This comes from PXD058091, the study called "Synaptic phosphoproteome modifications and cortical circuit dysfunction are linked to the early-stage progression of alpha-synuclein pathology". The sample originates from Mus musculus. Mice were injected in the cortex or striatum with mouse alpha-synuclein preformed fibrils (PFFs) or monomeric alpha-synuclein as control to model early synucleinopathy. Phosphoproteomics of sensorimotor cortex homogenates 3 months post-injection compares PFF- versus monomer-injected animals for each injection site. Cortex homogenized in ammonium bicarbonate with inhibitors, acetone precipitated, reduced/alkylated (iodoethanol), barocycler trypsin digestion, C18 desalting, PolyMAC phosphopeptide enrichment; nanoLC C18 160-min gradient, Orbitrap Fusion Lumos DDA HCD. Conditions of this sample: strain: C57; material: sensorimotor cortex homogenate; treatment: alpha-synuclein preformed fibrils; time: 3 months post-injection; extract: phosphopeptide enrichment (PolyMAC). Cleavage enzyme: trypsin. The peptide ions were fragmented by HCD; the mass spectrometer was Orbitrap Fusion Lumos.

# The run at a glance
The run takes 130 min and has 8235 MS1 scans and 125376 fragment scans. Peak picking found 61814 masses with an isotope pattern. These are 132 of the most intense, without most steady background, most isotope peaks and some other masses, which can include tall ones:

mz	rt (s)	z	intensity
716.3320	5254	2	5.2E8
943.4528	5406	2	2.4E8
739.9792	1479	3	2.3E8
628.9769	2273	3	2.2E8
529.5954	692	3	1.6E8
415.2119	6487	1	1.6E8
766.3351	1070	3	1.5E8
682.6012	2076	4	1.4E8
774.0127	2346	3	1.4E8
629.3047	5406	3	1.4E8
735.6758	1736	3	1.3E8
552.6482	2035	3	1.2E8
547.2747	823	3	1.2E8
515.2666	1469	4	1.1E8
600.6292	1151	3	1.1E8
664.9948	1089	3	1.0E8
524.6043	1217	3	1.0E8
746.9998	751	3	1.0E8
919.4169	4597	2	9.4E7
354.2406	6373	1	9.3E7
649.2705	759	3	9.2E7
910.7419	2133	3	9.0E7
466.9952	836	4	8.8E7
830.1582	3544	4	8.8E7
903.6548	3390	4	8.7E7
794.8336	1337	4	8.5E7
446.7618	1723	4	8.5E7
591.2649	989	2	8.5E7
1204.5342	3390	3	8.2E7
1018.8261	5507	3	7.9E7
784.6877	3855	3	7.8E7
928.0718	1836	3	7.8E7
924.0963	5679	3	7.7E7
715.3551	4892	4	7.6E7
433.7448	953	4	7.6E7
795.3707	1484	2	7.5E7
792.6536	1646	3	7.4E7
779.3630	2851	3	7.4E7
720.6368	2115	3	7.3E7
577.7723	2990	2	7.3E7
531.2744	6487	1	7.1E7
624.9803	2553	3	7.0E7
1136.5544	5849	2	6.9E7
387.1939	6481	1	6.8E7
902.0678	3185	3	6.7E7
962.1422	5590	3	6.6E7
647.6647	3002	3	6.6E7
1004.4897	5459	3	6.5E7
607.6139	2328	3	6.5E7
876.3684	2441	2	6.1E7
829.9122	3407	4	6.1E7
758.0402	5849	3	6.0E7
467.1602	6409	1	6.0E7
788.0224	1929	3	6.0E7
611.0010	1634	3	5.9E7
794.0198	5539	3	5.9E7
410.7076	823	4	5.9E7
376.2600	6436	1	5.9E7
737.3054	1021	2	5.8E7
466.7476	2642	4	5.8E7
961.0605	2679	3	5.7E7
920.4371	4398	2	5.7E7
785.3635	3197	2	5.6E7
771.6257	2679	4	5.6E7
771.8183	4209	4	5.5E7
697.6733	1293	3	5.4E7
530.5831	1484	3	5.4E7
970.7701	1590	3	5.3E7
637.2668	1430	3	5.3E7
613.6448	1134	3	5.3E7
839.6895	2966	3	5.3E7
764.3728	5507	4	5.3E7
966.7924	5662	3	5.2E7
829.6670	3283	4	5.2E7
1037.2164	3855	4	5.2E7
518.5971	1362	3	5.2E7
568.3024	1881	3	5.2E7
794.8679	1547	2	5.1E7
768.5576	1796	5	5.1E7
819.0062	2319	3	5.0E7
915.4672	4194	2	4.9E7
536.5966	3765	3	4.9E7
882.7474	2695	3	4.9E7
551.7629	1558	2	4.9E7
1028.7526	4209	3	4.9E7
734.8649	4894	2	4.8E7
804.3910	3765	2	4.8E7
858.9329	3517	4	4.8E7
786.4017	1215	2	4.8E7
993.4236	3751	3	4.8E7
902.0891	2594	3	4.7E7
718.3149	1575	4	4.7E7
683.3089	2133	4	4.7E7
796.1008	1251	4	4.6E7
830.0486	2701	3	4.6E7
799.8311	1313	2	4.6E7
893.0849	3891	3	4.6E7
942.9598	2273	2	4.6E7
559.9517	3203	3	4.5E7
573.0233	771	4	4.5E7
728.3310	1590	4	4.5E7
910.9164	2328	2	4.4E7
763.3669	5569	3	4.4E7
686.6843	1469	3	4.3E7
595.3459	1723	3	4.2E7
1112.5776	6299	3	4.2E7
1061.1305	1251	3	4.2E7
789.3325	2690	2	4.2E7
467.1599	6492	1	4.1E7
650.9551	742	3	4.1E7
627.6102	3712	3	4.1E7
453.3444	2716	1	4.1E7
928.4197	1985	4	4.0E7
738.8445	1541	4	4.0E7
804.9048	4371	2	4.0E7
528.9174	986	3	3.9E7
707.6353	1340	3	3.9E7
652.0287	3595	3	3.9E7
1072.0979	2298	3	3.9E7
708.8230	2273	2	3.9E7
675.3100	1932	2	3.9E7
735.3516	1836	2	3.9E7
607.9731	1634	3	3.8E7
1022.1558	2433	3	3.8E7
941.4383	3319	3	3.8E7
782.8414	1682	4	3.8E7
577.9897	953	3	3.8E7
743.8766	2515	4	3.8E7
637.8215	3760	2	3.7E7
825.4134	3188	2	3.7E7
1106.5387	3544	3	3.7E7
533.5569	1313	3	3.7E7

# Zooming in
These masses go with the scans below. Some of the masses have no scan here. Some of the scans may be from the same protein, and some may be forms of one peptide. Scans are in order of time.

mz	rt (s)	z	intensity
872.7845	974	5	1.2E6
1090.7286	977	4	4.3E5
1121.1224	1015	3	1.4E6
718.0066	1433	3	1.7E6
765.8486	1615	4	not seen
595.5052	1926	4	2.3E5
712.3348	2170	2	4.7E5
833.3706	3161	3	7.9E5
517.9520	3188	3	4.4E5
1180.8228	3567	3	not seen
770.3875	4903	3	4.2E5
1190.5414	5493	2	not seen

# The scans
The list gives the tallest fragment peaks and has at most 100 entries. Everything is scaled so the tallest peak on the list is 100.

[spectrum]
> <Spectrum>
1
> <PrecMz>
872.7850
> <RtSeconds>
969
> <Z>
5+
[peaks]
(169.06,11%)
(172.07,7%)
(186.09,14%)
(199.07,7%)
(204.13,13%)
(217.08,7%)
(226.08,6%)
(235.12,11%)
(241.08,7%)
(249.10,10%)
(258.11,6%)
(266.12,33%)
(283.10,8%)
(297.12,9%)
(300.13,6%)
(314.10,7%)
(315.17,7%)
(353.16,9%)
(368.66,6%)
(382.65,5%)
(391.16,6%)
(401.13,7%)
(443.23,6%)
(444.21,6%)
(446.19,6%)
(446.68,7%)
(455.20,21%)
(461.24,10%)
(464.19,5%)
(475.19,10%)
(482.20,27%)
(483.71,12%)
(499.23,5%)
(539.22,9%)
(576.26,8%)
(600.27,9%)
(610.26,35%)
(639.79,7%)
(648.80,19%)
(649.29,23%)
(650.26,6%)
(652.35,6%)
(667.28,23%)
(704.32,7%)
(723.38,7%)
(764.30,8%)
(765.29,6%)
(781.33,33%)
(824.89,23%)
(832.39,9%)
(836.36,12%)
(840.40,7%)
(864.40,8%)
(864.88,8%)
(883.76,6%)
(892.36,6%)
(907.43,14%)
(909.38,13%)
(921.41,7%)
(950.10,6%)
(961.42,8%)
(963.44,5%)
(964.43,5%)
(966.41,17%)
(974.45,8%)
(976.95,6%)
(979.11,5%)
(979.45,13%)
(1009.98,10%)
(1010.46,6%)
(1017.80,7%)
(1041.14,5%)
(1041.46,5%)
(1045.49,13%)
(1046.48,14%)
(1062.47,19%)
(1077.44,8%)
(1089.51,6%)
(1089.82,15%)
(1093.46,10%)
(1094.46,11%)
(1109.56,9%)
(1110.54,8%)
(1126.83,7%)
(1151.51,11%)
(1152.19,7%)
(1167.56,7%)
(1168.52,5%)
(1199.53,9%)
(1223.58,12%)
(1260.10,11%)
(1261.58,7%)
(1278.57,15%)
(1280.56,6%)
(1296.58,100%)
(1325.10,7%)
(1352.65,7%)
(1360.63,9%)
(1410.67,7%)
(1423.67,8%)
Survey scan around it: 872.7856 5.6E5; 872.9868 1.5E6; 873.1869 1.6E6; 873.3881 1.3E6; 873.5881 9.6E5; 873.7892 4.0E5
Candidate sequences: {"HQSEQGNQGQESDSEAEGEDKAAGSKEHIPHTEQQDQEGK": "very strong"}
Source protein: SPARC-like protein 1 (Sparcl1, P70663)
Fragment annotation:
mz,ion
172.07,internal-GN
186.09,internal-QG
199.07,internal-SE-H2O
204.13,y2
217.08,internal-SE
235.12,internal-PH
249.10,b2-NH3
258.11,internal-EQ
266.12,b2
297.12,b5-NH3++
300.13,internal-QGN
315.17,y3-H2O
353.16,b3
382.65,b7-NH3++
391.16,b7++
443.23,y4-H2O
444.21,y4-NH3
446.19,b8-H2O++
446.68,b8-NH3++
455.20,b8++
461.24,y4
464.19,b4-H2O
475.19,b9-NH3++
482.20,b4
483.71,b9++
539.22,b10-NH3++
576.26,y5
600.27,y10++
610.26,b5
639.79,y11-H2O++
648.80,y11++
649.29,y11++ iso1
667.28,b6
704.32,y6
764.30,b7-NH3
781.33,b7
832.39,y7
840.40,y23+++
892.36,b8-NH3
909.38,b8
950.10,y26+++
961.42,y8
966.41,b9
974.45,y17++
979.11,y27+++
979.45,y27+++ iso1
1009.98,y18++
1045.49,y19++
1046.48,y29+++
1062.47,y9
1077.44,b10-NH3
1094.46,b10
1109.56,y20++
1199.53,y10
1260.10,y23++
1278.57,y11-H2O
1296.58,y11

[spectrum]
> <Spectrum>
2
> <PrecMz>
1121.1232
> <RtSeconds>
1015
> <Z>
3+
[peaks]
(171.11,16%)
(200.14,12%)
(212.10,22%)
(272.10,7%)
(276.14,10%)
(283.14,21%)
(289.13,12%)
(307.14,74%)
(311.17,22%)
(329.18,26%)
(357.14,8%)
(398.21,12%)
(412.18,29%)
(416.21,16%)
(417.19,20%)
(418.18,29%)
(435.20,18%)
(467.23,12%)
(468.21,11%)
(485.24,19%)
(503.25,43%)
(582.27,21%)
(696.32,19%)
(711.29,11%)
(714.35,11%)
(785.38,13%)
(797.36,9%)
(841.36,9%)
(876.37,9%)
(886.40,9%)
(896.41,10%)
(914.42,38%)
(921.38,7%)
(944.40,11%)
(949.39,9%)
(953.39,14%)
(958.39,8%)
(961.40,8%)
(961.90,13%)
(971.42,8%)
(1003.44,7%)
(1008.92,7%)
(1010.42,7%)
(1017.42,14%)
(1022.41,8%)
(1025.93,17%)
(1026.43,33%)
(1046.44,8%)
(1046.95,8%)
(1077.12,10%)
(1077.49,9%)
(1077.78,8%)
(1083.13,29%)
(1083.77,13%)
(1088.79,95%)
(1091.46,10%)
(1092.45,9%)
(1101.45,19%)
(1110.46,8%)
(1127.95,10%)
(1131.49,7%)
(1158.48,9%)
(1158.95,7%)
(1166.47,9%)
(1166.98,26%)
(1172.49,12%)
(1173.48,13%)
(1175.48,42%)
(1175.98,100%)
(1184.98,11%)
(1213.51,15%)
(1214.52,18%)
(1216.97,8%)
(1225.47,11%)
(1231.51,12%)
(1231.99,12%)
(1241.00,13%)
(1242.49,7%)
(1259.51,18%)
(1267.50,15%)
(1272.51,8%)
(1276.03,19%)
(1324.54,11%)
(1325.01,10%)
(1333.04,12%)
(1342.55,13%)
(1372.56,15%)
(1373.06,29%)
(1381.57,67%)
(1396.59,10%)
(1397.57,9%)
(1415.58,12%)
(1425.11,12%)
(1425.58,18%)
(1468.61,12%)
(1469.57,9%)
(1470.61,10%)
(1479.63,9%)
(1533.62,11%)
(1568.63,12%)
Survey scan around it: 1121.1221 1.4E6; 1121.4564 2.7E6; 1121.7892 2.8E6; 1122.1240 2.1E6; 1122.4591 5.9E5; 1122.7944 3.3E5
Candidate sequences: {"KAESSPNAEPSDEGNS(+79.97)REHSAGSC(+57.02)TNFQC(+57.02)K": "strong"}
Source protein: SPARC-like protein 1 (Sparcl1, P70663)
Fragment annotation:
mz,ion
200.14,b2
212.10,internal-PN
276.14,internal-FQ
283.14,internal-PNA
289.13,y2-H2O
307.14,y2
311.17,b3-H2O
329.18,b3
398.21,b4-H2O
412.18,internal-PNAE
416.21,b4
417.19,y3-H2O
418.18,y3-NH3
435.20,y3
485.24,b5-H2O
503.25,b5
582.27,y4
696.32,y5
714.35,b7
785.38,b8
797.36,y6
841.36,y14++
896.41,b9-H2O
914.42,b9
961.40,y17-H3PO4++
961.90,y17-H3PO4++ iso1
1025.93,y18-H3PO4++
1026.43,y8-H2O
1046.44,b20-H3PO4++
1101.45,y9
1110.46,b22-H3PO4++
1172.49,y10
1175.48,y21-H3PO4++
1175.98,y21-H3PO4++ iso1
1213.51,b12
1214.52,b12 iso1
1242.49,y11-NH3
1259.51,y11
1325.01,b25-NH3++
1342.55,b13
1381.57,b14-H2O
1396.59,y12

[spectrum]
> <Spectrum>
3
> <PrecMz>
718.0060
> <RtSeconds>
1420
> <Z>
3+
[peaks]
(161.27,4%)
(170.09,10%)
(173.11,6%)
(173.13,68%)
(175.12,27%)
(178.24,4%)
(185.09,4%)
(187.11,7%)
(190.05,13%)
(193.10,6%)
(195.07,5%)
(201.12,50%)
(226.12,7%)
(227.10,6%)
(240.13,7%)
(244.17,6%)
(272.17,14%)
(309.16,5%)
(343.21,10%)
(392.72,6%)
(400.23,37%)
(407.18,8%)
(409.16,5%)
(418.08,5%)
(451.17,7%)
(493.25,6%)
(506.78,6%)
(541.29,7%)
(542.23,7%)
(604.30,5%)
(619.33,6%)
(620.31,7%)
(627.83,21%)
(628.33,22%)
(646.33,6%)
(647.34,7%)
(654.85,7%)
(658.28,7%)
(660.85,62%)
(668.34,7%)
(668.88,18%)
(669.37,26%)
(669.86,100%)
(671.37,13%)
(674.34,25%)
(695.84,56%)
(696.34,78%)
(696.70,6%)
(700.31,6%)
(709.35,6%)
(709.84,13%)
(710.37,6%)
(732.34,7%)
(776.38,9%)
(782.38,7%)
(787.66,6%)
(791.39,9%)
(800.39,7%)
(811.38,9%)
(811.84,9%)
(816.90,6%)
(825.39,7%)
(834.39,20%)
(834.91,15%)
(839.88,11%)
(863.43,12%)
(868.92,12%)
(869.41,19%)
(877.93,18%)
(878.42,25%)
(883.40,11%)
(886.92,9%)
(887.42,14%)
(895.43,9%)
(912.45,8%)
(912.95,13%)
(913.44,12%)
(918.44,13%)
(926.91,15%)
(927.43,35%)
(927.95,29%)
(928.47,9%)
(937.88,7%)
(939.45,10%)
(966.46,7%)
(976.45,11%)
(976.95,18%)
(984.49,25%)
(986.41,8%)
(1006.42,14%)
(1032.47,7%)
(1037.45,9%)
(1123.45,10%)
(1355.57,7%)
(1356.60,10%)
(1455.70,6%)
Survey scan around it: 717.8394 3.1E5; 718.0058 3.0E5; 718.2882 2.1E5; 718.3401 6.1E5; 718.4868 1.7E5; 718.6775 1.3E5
Candidate sequences: {"TVVSSGSAAGEGEVRPST(+79.97)PQR": "very weak", "TVVSSGS(+79.97)AAGEGEVRPSTPQR": "very weak", "TVVSSGSAAGEGEVRPS(+79.97)TPQR": "very weak"}
Source protein: XK-related protein 4 (Xkr4, Q5GH67)
Fragment annotation for the first candidate:
mz,ion
173.13,a2
175.12,y1
201.12,b2
400.23,y3
732.34,y13++
811.38,y15++
839.88,y16++
877.93,y18-H3PO4++
878.42,y18-H3PO4++ iso1
883.40,y17++
926.91,y18++
976.45,y19++
976.95,y19++ iso1

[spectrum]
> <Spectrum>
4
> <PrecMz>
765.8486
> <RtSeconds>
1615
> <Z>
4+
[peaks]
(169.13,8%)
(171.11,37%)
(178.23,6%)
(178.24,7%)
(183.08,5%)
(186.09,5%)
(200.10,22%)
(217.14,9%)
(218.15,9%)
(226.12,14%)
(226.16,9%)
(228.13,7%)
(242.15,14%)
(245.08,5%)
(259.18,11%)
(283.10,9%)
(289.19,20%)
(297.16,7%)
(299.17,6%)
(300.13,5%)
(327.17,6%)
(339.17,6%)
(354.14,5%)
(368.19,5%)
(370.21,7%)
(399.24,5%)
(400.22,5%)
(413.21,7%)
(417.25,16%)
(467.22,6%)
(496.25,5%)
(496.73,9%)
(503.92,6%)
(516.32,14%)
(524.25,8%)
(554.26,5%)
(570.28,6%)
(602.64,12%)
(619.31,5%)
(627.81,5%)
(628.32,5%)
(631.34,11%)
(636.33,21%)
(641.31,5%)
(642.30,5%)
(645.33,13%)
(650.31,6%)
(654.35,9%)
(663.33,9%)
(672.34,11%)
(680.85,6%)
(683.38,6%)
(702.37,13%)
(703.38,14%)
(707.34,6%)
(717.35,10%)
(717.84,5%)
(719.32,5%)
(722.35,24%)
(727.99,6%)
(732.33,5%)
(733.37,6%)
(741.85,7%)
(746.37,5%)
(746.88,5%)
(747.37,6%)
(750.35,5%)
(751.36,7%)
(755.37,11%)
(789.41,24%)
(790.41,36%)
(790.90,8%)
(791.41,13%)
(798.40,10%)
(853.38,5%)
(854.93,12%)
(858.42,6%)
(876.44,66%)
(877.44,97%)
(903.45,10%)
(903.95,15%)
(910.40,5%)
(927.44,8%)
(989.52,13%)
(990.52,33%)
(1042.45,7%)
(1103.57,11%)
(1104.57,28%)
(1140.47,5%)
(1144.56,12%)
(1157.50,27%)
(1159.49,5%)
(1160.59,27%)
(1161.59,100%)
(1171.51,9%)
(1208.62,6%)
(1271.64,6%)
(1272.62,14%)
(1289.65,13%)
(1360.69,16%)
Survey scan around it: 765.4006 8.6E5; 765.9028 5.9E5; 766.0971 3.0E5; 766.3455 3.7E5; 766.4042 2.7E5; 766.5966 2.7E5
Candidate sequences: {"KPDQTLDEDDPGAAPLKGS(+79.97)GTHMNDKDK": "weak", "KPDQTLDEDDPGAAPLKGSGT(+79.97)HMNDKDK": "very weak"}
Source protein: Basigin (Bsg, P18572)
Fragment annotation for the first candidate:
mz,ion
226.12,b4-H2O++
226.16,b2
619.31,y5
650.31,y12-H3PO4++
683.38,b6
732.33,y6-H2O
750.35,y6
755.37,y14-H3PO4++
790.90,y15-H3PO4++
791.41,y15-H3PO4++ iso1
798.40,b7
854.93,y17-H3PO4++
903.45,y18-H3PO4++
910.40,b8-NH3
927.44,b8
1140.47,b10-NH3
1157.50,b10
1171.51,y11-H3PO4
Further peaks fit a co-eluting peptide: AVAQGNLSSADVQAAK, 2+, precursor 765.40. Ions: b2 171.11, y2 218.15, b3 242.15, y3 289.19, b4 370.21, y4 417.25, y5 516.32, y6 631.34, b7 654.35, y8 789.41, y9 876.44, y10 989.52, y11 1103.57, y12 1160.59

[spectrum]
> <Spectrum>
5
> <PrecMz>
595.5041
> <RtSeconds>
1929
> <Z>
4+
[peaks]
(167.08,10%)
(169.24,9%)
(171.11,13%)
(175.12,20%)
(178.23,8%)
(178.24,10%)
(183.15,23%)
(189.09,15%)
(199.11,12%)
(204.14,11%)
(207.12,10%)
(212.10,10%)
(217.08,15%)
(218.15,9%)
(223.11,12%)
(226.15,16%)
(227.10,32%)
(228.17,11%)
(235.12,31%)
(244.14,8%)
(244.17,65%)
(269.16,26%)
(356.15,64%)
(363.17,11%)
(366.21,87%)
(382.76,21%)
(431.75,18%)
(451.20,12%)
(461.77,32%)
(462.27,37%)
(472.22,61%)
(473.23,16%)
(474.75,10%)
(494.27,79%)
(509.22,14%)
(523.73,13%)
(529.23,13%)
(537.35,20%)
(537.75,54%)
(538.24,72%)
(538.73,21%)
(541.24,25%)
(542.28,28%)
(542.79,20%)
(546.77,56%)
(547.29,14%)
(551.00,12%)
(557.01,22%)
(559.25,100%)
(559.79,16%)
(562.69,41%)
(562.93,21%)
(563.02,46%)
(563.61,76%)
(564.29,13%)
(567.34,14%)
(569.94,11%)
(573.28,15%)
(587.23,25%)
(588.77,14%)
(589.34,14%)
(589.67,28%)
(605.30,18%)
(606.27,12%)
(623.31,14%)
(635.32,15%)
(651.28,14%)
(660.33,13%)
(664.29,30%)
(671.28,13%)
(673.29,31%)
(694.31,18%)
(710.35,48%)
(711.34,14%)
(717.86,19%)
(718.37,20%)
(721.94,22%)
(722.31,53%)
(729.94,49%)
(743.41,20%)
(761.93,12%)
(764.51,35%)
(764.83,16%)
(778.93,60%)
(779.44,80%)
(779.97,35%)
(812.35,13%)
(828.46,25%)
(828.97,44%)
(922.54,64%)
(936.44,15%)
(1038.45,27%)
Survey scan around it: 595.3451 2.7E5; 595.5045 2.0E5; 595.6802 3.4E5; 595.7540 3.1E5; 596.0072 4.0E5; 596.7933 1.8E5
Candidate sequences: {"RAEDSYTSQHTS(+79.97)PESEGAPHL": "moderate", "RAEDSYTSQHT(+79.97)SPESEGAPHL": "very weak", "RAEDSYTS(+79.97)QHTSPESEGAPHL": "very weak", "RAEDSYT(+79.97)SQHTSPESEGAPHL": "very weak"}
Source protein: Epidermal growth factor receptor kinase substrate 8-like protein 2 (Eps8l2, Q99K30)
Fragment annotation for the first candidate:
mz,ion
269.16,y2
366.21,y3
472.22,b4
494.27,y5
541.24,b5-H2O
559.25,b5
605.30,y6-H2O
623.31,y6
671.28,y12++
673.29,b12-H3PO4++
694.31,a6
710.35,y7
722.31,b6
936.44,y9
1038.45,b9

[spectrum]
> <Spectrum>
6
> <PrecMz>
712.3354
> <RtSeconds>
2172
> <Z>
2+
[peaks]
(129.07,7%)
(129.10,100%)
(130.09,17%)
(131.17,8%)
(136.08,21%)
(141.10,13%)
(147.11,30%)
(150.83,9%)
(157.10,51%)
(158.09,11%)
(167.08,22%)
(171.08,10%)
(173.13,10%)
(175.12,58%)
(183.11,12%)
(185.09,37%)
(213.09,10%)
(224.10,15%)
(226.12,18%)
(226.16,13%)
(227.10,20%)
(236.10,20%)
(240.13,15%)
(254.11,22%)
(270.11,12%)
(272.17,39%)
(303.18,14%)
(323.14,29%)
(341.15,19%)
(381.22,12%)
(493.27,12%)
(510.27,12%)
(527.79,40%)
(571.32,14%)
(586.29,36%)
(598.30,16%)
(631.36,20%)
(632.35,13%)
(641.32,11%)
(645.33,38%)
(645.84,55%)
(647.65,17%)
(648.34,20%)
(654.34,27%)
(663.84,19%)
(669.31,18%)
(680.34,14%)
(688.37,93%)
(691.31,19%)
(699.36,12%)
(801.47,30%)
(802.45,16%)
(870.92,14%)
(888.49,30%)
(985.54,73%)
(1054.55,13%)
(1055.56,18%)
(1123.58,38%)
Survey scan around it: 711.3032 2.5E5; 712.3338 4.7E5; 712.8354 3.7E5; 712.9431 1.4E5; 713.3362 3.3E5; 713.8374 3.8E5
Candidate sequences: {"SPSS(+79.97)PSLGSLQQR": "strong", "SPS(+79.97)SPSLGSLQQR": "very weak"}
Source protein: CAP-Gly domain-containing linker protein 3 (Clip3, B9EHT4)
Fragment annotation for the first candidate:
mz,ion
157.10,a2
158.09,y1-NH3
167.08,b2-H2O
175.12,y1
185.09,b2
254.11,b3-H2O
303.18,y2
341.15,b4-H3PO4
493.27,y9++
527.79,y10-H3PO4++
688.37,y6
801.47,y7
888.49,y8
985.54,y9
1054.55,y10-H3PO4

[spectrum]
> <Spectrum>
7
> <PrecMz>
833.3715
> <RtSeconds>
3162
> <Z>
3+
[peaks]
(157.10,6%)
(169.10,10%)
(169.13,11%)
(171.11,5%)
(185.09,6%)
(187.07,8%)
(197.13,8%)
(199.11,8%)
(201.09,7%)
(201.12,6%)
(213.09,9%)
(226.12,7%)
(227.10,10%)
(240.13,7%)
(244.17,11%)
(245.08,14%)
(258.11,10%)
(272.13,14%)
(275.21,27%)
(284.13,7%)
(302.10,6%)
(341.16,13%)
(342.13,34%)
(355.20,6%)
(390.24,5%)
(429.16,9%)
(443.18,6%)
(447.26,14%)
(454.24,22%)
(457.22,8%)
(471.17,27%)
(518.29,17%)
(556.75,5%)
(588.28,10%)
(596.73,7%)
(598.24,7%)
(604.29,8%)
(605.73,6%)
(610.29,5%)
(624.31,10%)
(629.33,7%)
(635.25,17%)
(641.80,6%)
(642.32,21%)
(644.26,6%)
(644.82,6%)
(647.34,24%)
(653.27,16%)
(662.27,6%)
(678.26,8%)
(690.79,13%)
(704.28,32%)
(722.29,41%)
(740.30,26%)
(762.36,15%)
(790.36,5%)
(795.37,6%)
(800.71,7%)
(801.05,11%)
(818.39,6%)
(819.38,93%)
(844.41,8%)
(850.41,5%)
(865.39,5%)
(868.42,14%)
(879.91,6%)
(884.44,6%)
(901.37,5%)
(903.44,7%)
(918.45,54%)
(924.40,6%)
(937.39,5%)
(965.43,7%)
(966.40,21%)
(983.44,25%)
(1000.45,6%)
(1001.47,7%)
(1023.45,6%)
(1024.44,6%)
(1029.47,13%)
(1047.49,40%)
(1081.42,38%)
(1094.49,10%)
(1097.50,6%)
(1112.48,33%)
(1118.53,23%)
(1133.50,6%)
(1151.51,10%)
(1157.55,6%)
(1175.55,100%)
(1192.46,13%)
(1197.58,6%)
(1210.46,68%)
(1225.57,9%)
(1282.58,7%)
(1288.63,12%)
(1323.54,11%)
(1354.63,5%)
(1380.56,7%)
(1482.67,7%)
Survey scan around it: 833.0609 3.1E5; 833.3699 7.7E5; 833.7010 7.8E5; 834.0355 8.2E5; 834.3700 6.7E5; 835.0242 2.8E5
Candidate sequences: {"RDS(+79.97)LTSPEDELGAEVGDEAGDKK": "very strong"}
Source protein: Protein FAM171A2 (Fam171a2, A2A699)
Fragment annotation:
mz,ion
157.10,internal-VG
171.11,internal-LG
185.09,internal-SP
199.11,internal-PE-CO
201.09,internal-AE
227.10,internal-PE
245.08,internal-ED
258.11,internal-GAE
272.13,b2
275.21,y2
302.10,internal-GDE
341.16,b3-H3PO4
342.13,internal-PED
390.24,y3
429.16,internal-SPED
447.26,y4
454.24,b4-H3PO4
471.17,internal-PEDE
518.29,y5
556.75,b10-H3PO4++
588.28,y12++
596.73,b10-H2O++
605.73,b10++
629.33,y6-H2O
635.25,b5-H2O
641.80,b12-H3PO4++
642.32,b6-H3PO4
644.82,y13++
647.34,y6
653.27,b5
662.27,b11++
690.79,b12++
722.29,b6-H2O
740.30,b6
762.36,y7
800.71,precursor-H3PO4+++
801.05,precursor-H3PO4+++ iso1
819.38,y8
868.42,b8-H3PO4
879.91,y17++
918.45,y9
965.43,y19-NH3++
966.40,b8
983.44,b9-H3PO4
1029.47,y10-H2O
1047.49,y10
1081.42,b9
1112.48,b10-H3PO4
1118.53,y11
1157.55,y12-H2O
1175.55,y12
1192.46,b10-H2O
1210.46,b10
1225.57,b11-H3PO4
1282.58,b12-H3PO4
1288.63,y13
1323.54,b11
1380.56,b12
1482.67,b14-H3PO4

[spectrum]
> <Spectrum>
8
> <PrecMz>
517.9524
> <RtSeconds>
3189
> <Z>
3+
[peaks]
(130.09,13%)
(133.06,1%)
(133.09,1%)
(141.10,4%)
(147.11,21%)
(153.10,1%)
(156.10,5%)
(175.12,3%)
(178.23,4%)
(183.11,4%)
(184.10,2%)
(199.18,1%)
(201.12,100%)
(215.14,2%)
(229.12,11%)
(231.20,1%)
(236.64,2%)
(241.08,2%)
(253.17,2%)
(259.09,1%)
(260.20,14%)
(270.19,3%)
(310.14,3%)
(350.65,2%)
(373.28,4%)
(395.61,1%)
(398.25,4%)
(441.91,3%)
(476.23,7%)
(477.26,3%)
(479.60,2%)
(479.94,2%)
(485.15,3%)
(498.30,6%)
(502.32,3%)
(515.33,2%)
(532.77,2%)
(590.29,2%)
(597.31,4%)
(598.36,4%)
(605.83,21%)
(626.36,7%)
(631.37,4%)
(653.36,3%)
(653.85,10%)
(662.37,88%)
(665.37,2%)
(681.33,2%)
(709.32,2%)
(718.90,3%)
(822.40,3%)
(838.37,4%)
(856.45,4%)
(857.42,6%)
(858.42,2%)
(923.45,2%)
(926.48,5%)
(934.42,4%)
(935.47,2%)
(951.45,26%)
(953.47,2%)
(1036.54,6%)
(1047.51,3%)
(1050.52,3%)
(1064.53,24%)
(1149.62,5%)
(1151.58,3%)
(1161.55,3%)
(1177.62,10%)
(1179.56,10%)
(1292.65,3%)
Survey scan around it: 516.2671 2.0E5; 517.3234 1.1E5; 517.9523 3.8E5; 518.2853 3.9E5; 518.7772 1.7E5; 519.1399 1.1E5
Candidate sequences: {"DIIRQPS(-18.01)EEEIIK": "weak", "DIIRQPSE(-18.01)EEIIK": "very weak"}
Source protein: Astrocytic phosphoprotein PEA-15 (Pea15, Q62048)
Fragment annotation for the first candidate:
mz,ion
130.09,y1-NH3
147.11,y1
201.12,a2
229.12,b2
259.09,internal-EE
260.20,y2
270.19,internal-IR
373.28,y3
398.25,internal-IRQ
441.91,y11+++
498.30,b4
502.32,y4
590.29,b10++
597.31,y10-NH3++
598.36,a5
605.83,y10++
626.36,b5
631.37,y5
653.36,y11-H2O++
653.85,y11-NH3++
662.37,y11++
718.90,y12++
926.48,y8
1036.54,y9-H2O
1050.52,b9
1151.58,a10
1161.55,b10-H2O
1179.56,b10
1292.65,b11

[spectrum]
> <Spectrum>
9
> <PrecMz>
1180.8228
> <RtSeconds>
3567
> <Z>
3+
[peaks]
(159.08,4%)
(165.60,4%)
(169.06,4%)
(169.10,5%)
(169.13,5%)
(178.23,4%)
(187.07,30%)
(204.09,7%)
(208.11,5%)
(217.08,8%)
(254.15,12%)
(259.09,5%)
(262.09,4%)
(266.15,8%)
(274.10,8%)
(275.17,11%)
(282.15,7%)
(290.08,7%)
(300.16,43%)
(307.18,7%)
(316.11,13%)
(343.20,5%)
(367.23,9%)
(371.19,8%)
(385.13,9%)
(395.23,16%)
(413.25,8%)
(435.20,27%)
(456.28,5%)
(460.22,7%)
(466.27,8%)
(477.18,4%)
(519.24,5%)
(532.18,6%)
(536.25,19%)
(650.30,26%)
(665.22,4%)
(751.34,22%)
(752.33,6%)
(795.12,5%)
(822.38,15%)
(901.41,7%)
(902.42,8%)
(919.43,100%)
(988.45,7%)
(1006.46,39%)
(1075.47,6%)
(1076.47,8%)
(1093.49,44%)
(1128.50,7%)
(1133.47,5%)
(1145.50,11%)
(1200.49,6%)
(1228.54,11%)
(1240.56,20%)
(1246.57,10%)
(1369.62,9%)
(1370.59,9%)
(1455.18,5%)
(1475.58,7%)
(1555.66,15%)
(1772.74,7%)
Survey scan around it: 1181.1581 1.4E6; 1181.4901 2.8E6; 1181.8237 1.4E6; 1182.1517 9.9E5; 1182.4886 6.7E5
Candidate sequences: {"EGILADC(+57.02)EKETC(+57.02)S(+79.97)PVSEGEEFSSPATNTC(+57.02)GAK": "strong", "EGILADC(+57.02)EKETC(+57.02)SPVS(+79.97)EGEEFSSPATNTC(+57.02)GAK": "very weak"}
Source protein: Solute carrier family 7 member 14 (Slc7a14, Q8BXR1)
Fragment annotation for the first candidate:
mz,ion
159.08,a2
169.06,b2-H2O
169.10,internal-PA
187.07,b2
217.08,internal-SE
259.09,internal-EE
262.09,internal-TC(+57.02)
274.10,internal-SEG
275.17,y3
282.15,b3-H2O
290.08,internal-C(+57.02)E
300.16,b3
316.11,internal-EGE
395.23,b4-H2O
413.25,b4
435.20,y4
460.22,y9++
466.27,b5-H2O
477.18,internal-TNTC(+57.02)
536.25,y5
650.30,y6
751.34,y7
822.38,y8
901.41,y9-H2O
902.42,y9-NH3
919.43,y9
988.45,y10-H2O
1006.46,y10
1075.47,y11-H2O
1076.47,y11-NH3
1093.49,y11
1128.50,b10-NH3
1145.50,b10
1228.54,b11-H2O
1240.56,y12
1246.57,b11
1369.62,y13
1555.66,y15

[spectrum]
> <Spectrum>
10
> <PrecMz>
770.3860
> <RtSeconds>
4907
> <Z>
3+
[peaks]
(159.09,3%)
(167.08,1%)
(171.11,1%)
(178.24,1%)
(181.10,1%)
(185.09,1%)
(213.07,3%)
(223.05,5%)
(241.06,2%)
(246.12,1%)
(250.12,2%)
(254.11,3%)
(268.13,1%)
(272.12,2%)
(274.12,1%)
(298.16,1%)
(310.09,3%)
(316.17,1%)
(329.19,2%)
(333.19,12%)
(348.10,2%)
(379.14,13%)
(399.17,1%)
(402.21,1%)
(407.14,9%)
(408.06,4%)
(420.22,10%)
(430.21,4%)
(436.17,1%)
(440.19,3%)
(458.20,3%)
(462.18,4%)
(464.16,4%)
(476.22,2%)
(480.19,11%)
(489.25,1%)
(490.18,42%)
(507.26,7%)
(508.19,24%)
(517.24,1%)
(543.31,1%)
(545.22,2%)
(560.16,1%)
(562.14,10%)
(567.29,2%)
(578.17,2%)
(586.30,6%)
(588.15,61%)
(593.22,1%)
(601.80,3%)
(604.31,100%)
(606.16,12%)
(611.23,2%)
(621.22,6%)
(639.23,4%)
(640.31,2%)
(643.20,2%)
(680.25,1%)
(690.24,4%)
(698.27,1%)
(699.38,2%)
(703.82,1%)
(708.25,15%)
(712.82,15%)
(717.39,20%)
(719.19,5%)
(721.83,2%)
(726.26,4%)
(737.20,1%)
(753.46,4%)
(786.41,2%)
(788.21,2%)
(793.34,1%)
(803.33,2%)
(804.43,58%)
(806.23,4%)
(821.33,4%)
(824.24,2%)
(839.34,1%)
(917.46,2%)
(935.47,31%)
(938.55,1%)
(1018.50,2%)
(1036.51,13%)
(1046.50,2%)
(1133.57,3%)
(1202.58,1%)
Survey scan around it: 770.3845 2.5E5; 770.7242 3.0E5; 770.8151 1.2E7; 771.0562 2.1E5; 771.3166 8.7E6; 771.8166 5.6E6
Candidate sequences: {"RISIVES(+79.97)C(+57.02)FGAAGQPLTIPGR": "weak", "RIS(+79.97)IVESC(+57.02)FGAAGQPLTIPGR": "very weak"}
Source protein: Pleckstrin homology domain-containing family F member 2 (Plekhf2, Q91WB4), if the peptide is right
Fragment annotation for the first candidate:
mz,ion
329.19,y3
601.80,b11-H3PO4++
753.46,y7
938.55,y9
1202.58,b11-H3PO4

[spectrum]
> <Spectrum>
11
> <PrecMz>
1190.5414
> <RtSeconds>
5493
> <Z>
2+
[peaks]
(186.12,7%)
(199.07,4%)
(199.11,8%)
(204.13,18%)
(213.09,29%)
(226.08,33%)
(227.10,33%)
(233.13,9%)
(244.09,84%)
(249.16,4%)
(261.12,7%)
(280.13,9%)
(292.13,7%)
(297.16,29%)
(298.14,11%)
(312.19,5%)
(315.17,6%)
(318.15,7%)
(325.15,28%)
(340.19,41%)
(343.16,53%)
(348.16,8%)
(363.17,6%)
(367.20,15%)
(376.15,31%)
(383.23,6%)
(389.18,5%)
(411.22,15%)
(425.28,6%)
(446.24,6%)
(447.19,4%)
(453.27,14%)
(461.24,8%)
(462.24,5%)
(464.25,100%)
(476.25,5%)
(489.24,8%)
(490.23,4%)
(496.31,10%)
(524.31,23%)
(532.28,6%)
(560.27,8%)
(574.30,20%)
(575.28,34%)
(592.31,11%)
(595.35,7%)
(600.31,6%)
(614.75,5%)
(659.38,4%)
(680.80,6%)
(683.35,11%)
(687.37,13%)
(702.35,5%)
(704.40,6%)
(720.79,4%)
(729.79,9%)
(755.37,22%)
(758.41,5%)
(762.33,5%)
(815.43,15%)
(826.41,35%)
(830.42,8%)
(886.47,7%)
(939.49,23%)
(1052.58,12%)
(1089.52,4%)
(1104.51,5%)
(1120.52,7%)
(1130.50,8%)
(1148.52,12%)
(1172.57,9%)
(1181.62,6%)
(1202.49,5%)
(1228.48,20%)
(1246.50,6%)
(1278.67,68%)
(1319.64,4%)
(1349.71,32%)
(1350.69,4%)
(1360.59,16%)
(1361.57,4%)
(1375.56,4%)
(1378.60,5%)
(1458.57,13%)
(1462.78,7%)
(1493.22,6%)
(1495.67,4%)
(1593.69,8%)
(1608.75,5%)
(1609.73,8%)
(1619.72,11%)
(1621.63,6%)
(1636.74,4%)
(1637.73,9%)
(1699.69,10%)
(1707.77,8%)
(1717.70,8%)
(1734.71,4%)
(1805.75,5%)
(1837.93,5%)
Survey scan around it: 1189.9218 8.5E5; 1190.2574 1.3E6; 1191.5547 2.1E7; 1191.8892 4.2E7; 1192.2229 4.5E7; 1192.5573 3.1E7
Candidate sequences: unidentified

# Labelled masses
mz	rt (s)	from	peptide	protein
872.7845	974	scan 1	HQSEQGNQGQESDSEAEGEDKAAGSKEHIPHTEQQDQEGK	Sparcl1
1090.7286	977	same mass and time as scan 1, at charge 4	HQSEQGNQGQESDSEAEGEDKAAGSKEHIPHTEQQDQEGK	Sparcl1
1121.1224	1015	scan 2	KAESSPNAEPSDEGNS(+79.97)REHSAGSC(+57.02)TNFQC(+57.02)K	Sparcl1
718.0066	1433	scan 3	TVVSSGSAAGEGEVRPST(+79.97)PQR (site uncertain)	Xkr4
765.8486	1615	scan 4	KPDQTLDEDDPGAAPLKGS(+79.97)GTHMNDKDK (site uncertain)	Bsg
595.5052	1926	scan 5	RAEDSYTSQHTS(+79.97)PESEGAPHL (site uncertain)	Eps8l2
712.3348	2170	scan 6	SPSS(+79.97)PSLGSLQQR (site uncertain)	Clip3
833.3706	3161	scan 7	RDS(+79.97)LTSPEDELGAEVGDEAGDKK	Fam171a2
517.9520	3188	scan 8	DIIRQPS(-18.01)EEEIIK (site uncertain)	Pea15
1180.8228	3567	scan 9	EGILADC(+57.02)EKETC(+57.02)S(+79.97)PVSEGEEFSSPATNTC(+57.02)GAK (site uncertain)	Slc7a14
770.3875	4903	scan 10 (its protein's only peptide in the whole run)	RISIVES(+79.97)C(+57.02)FGAAGQPLTIPGR (only a guess)	Plekhf2, if the peptide is right (rests on one peptide)
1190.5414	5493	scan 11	unassigned	-

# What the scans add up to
- Scans 1 and 2: 2 peptides of SPARC-like protein 1 (Sparcl1, P70663). These scans cover residues 259-298 and 396-425 of its 650 residues.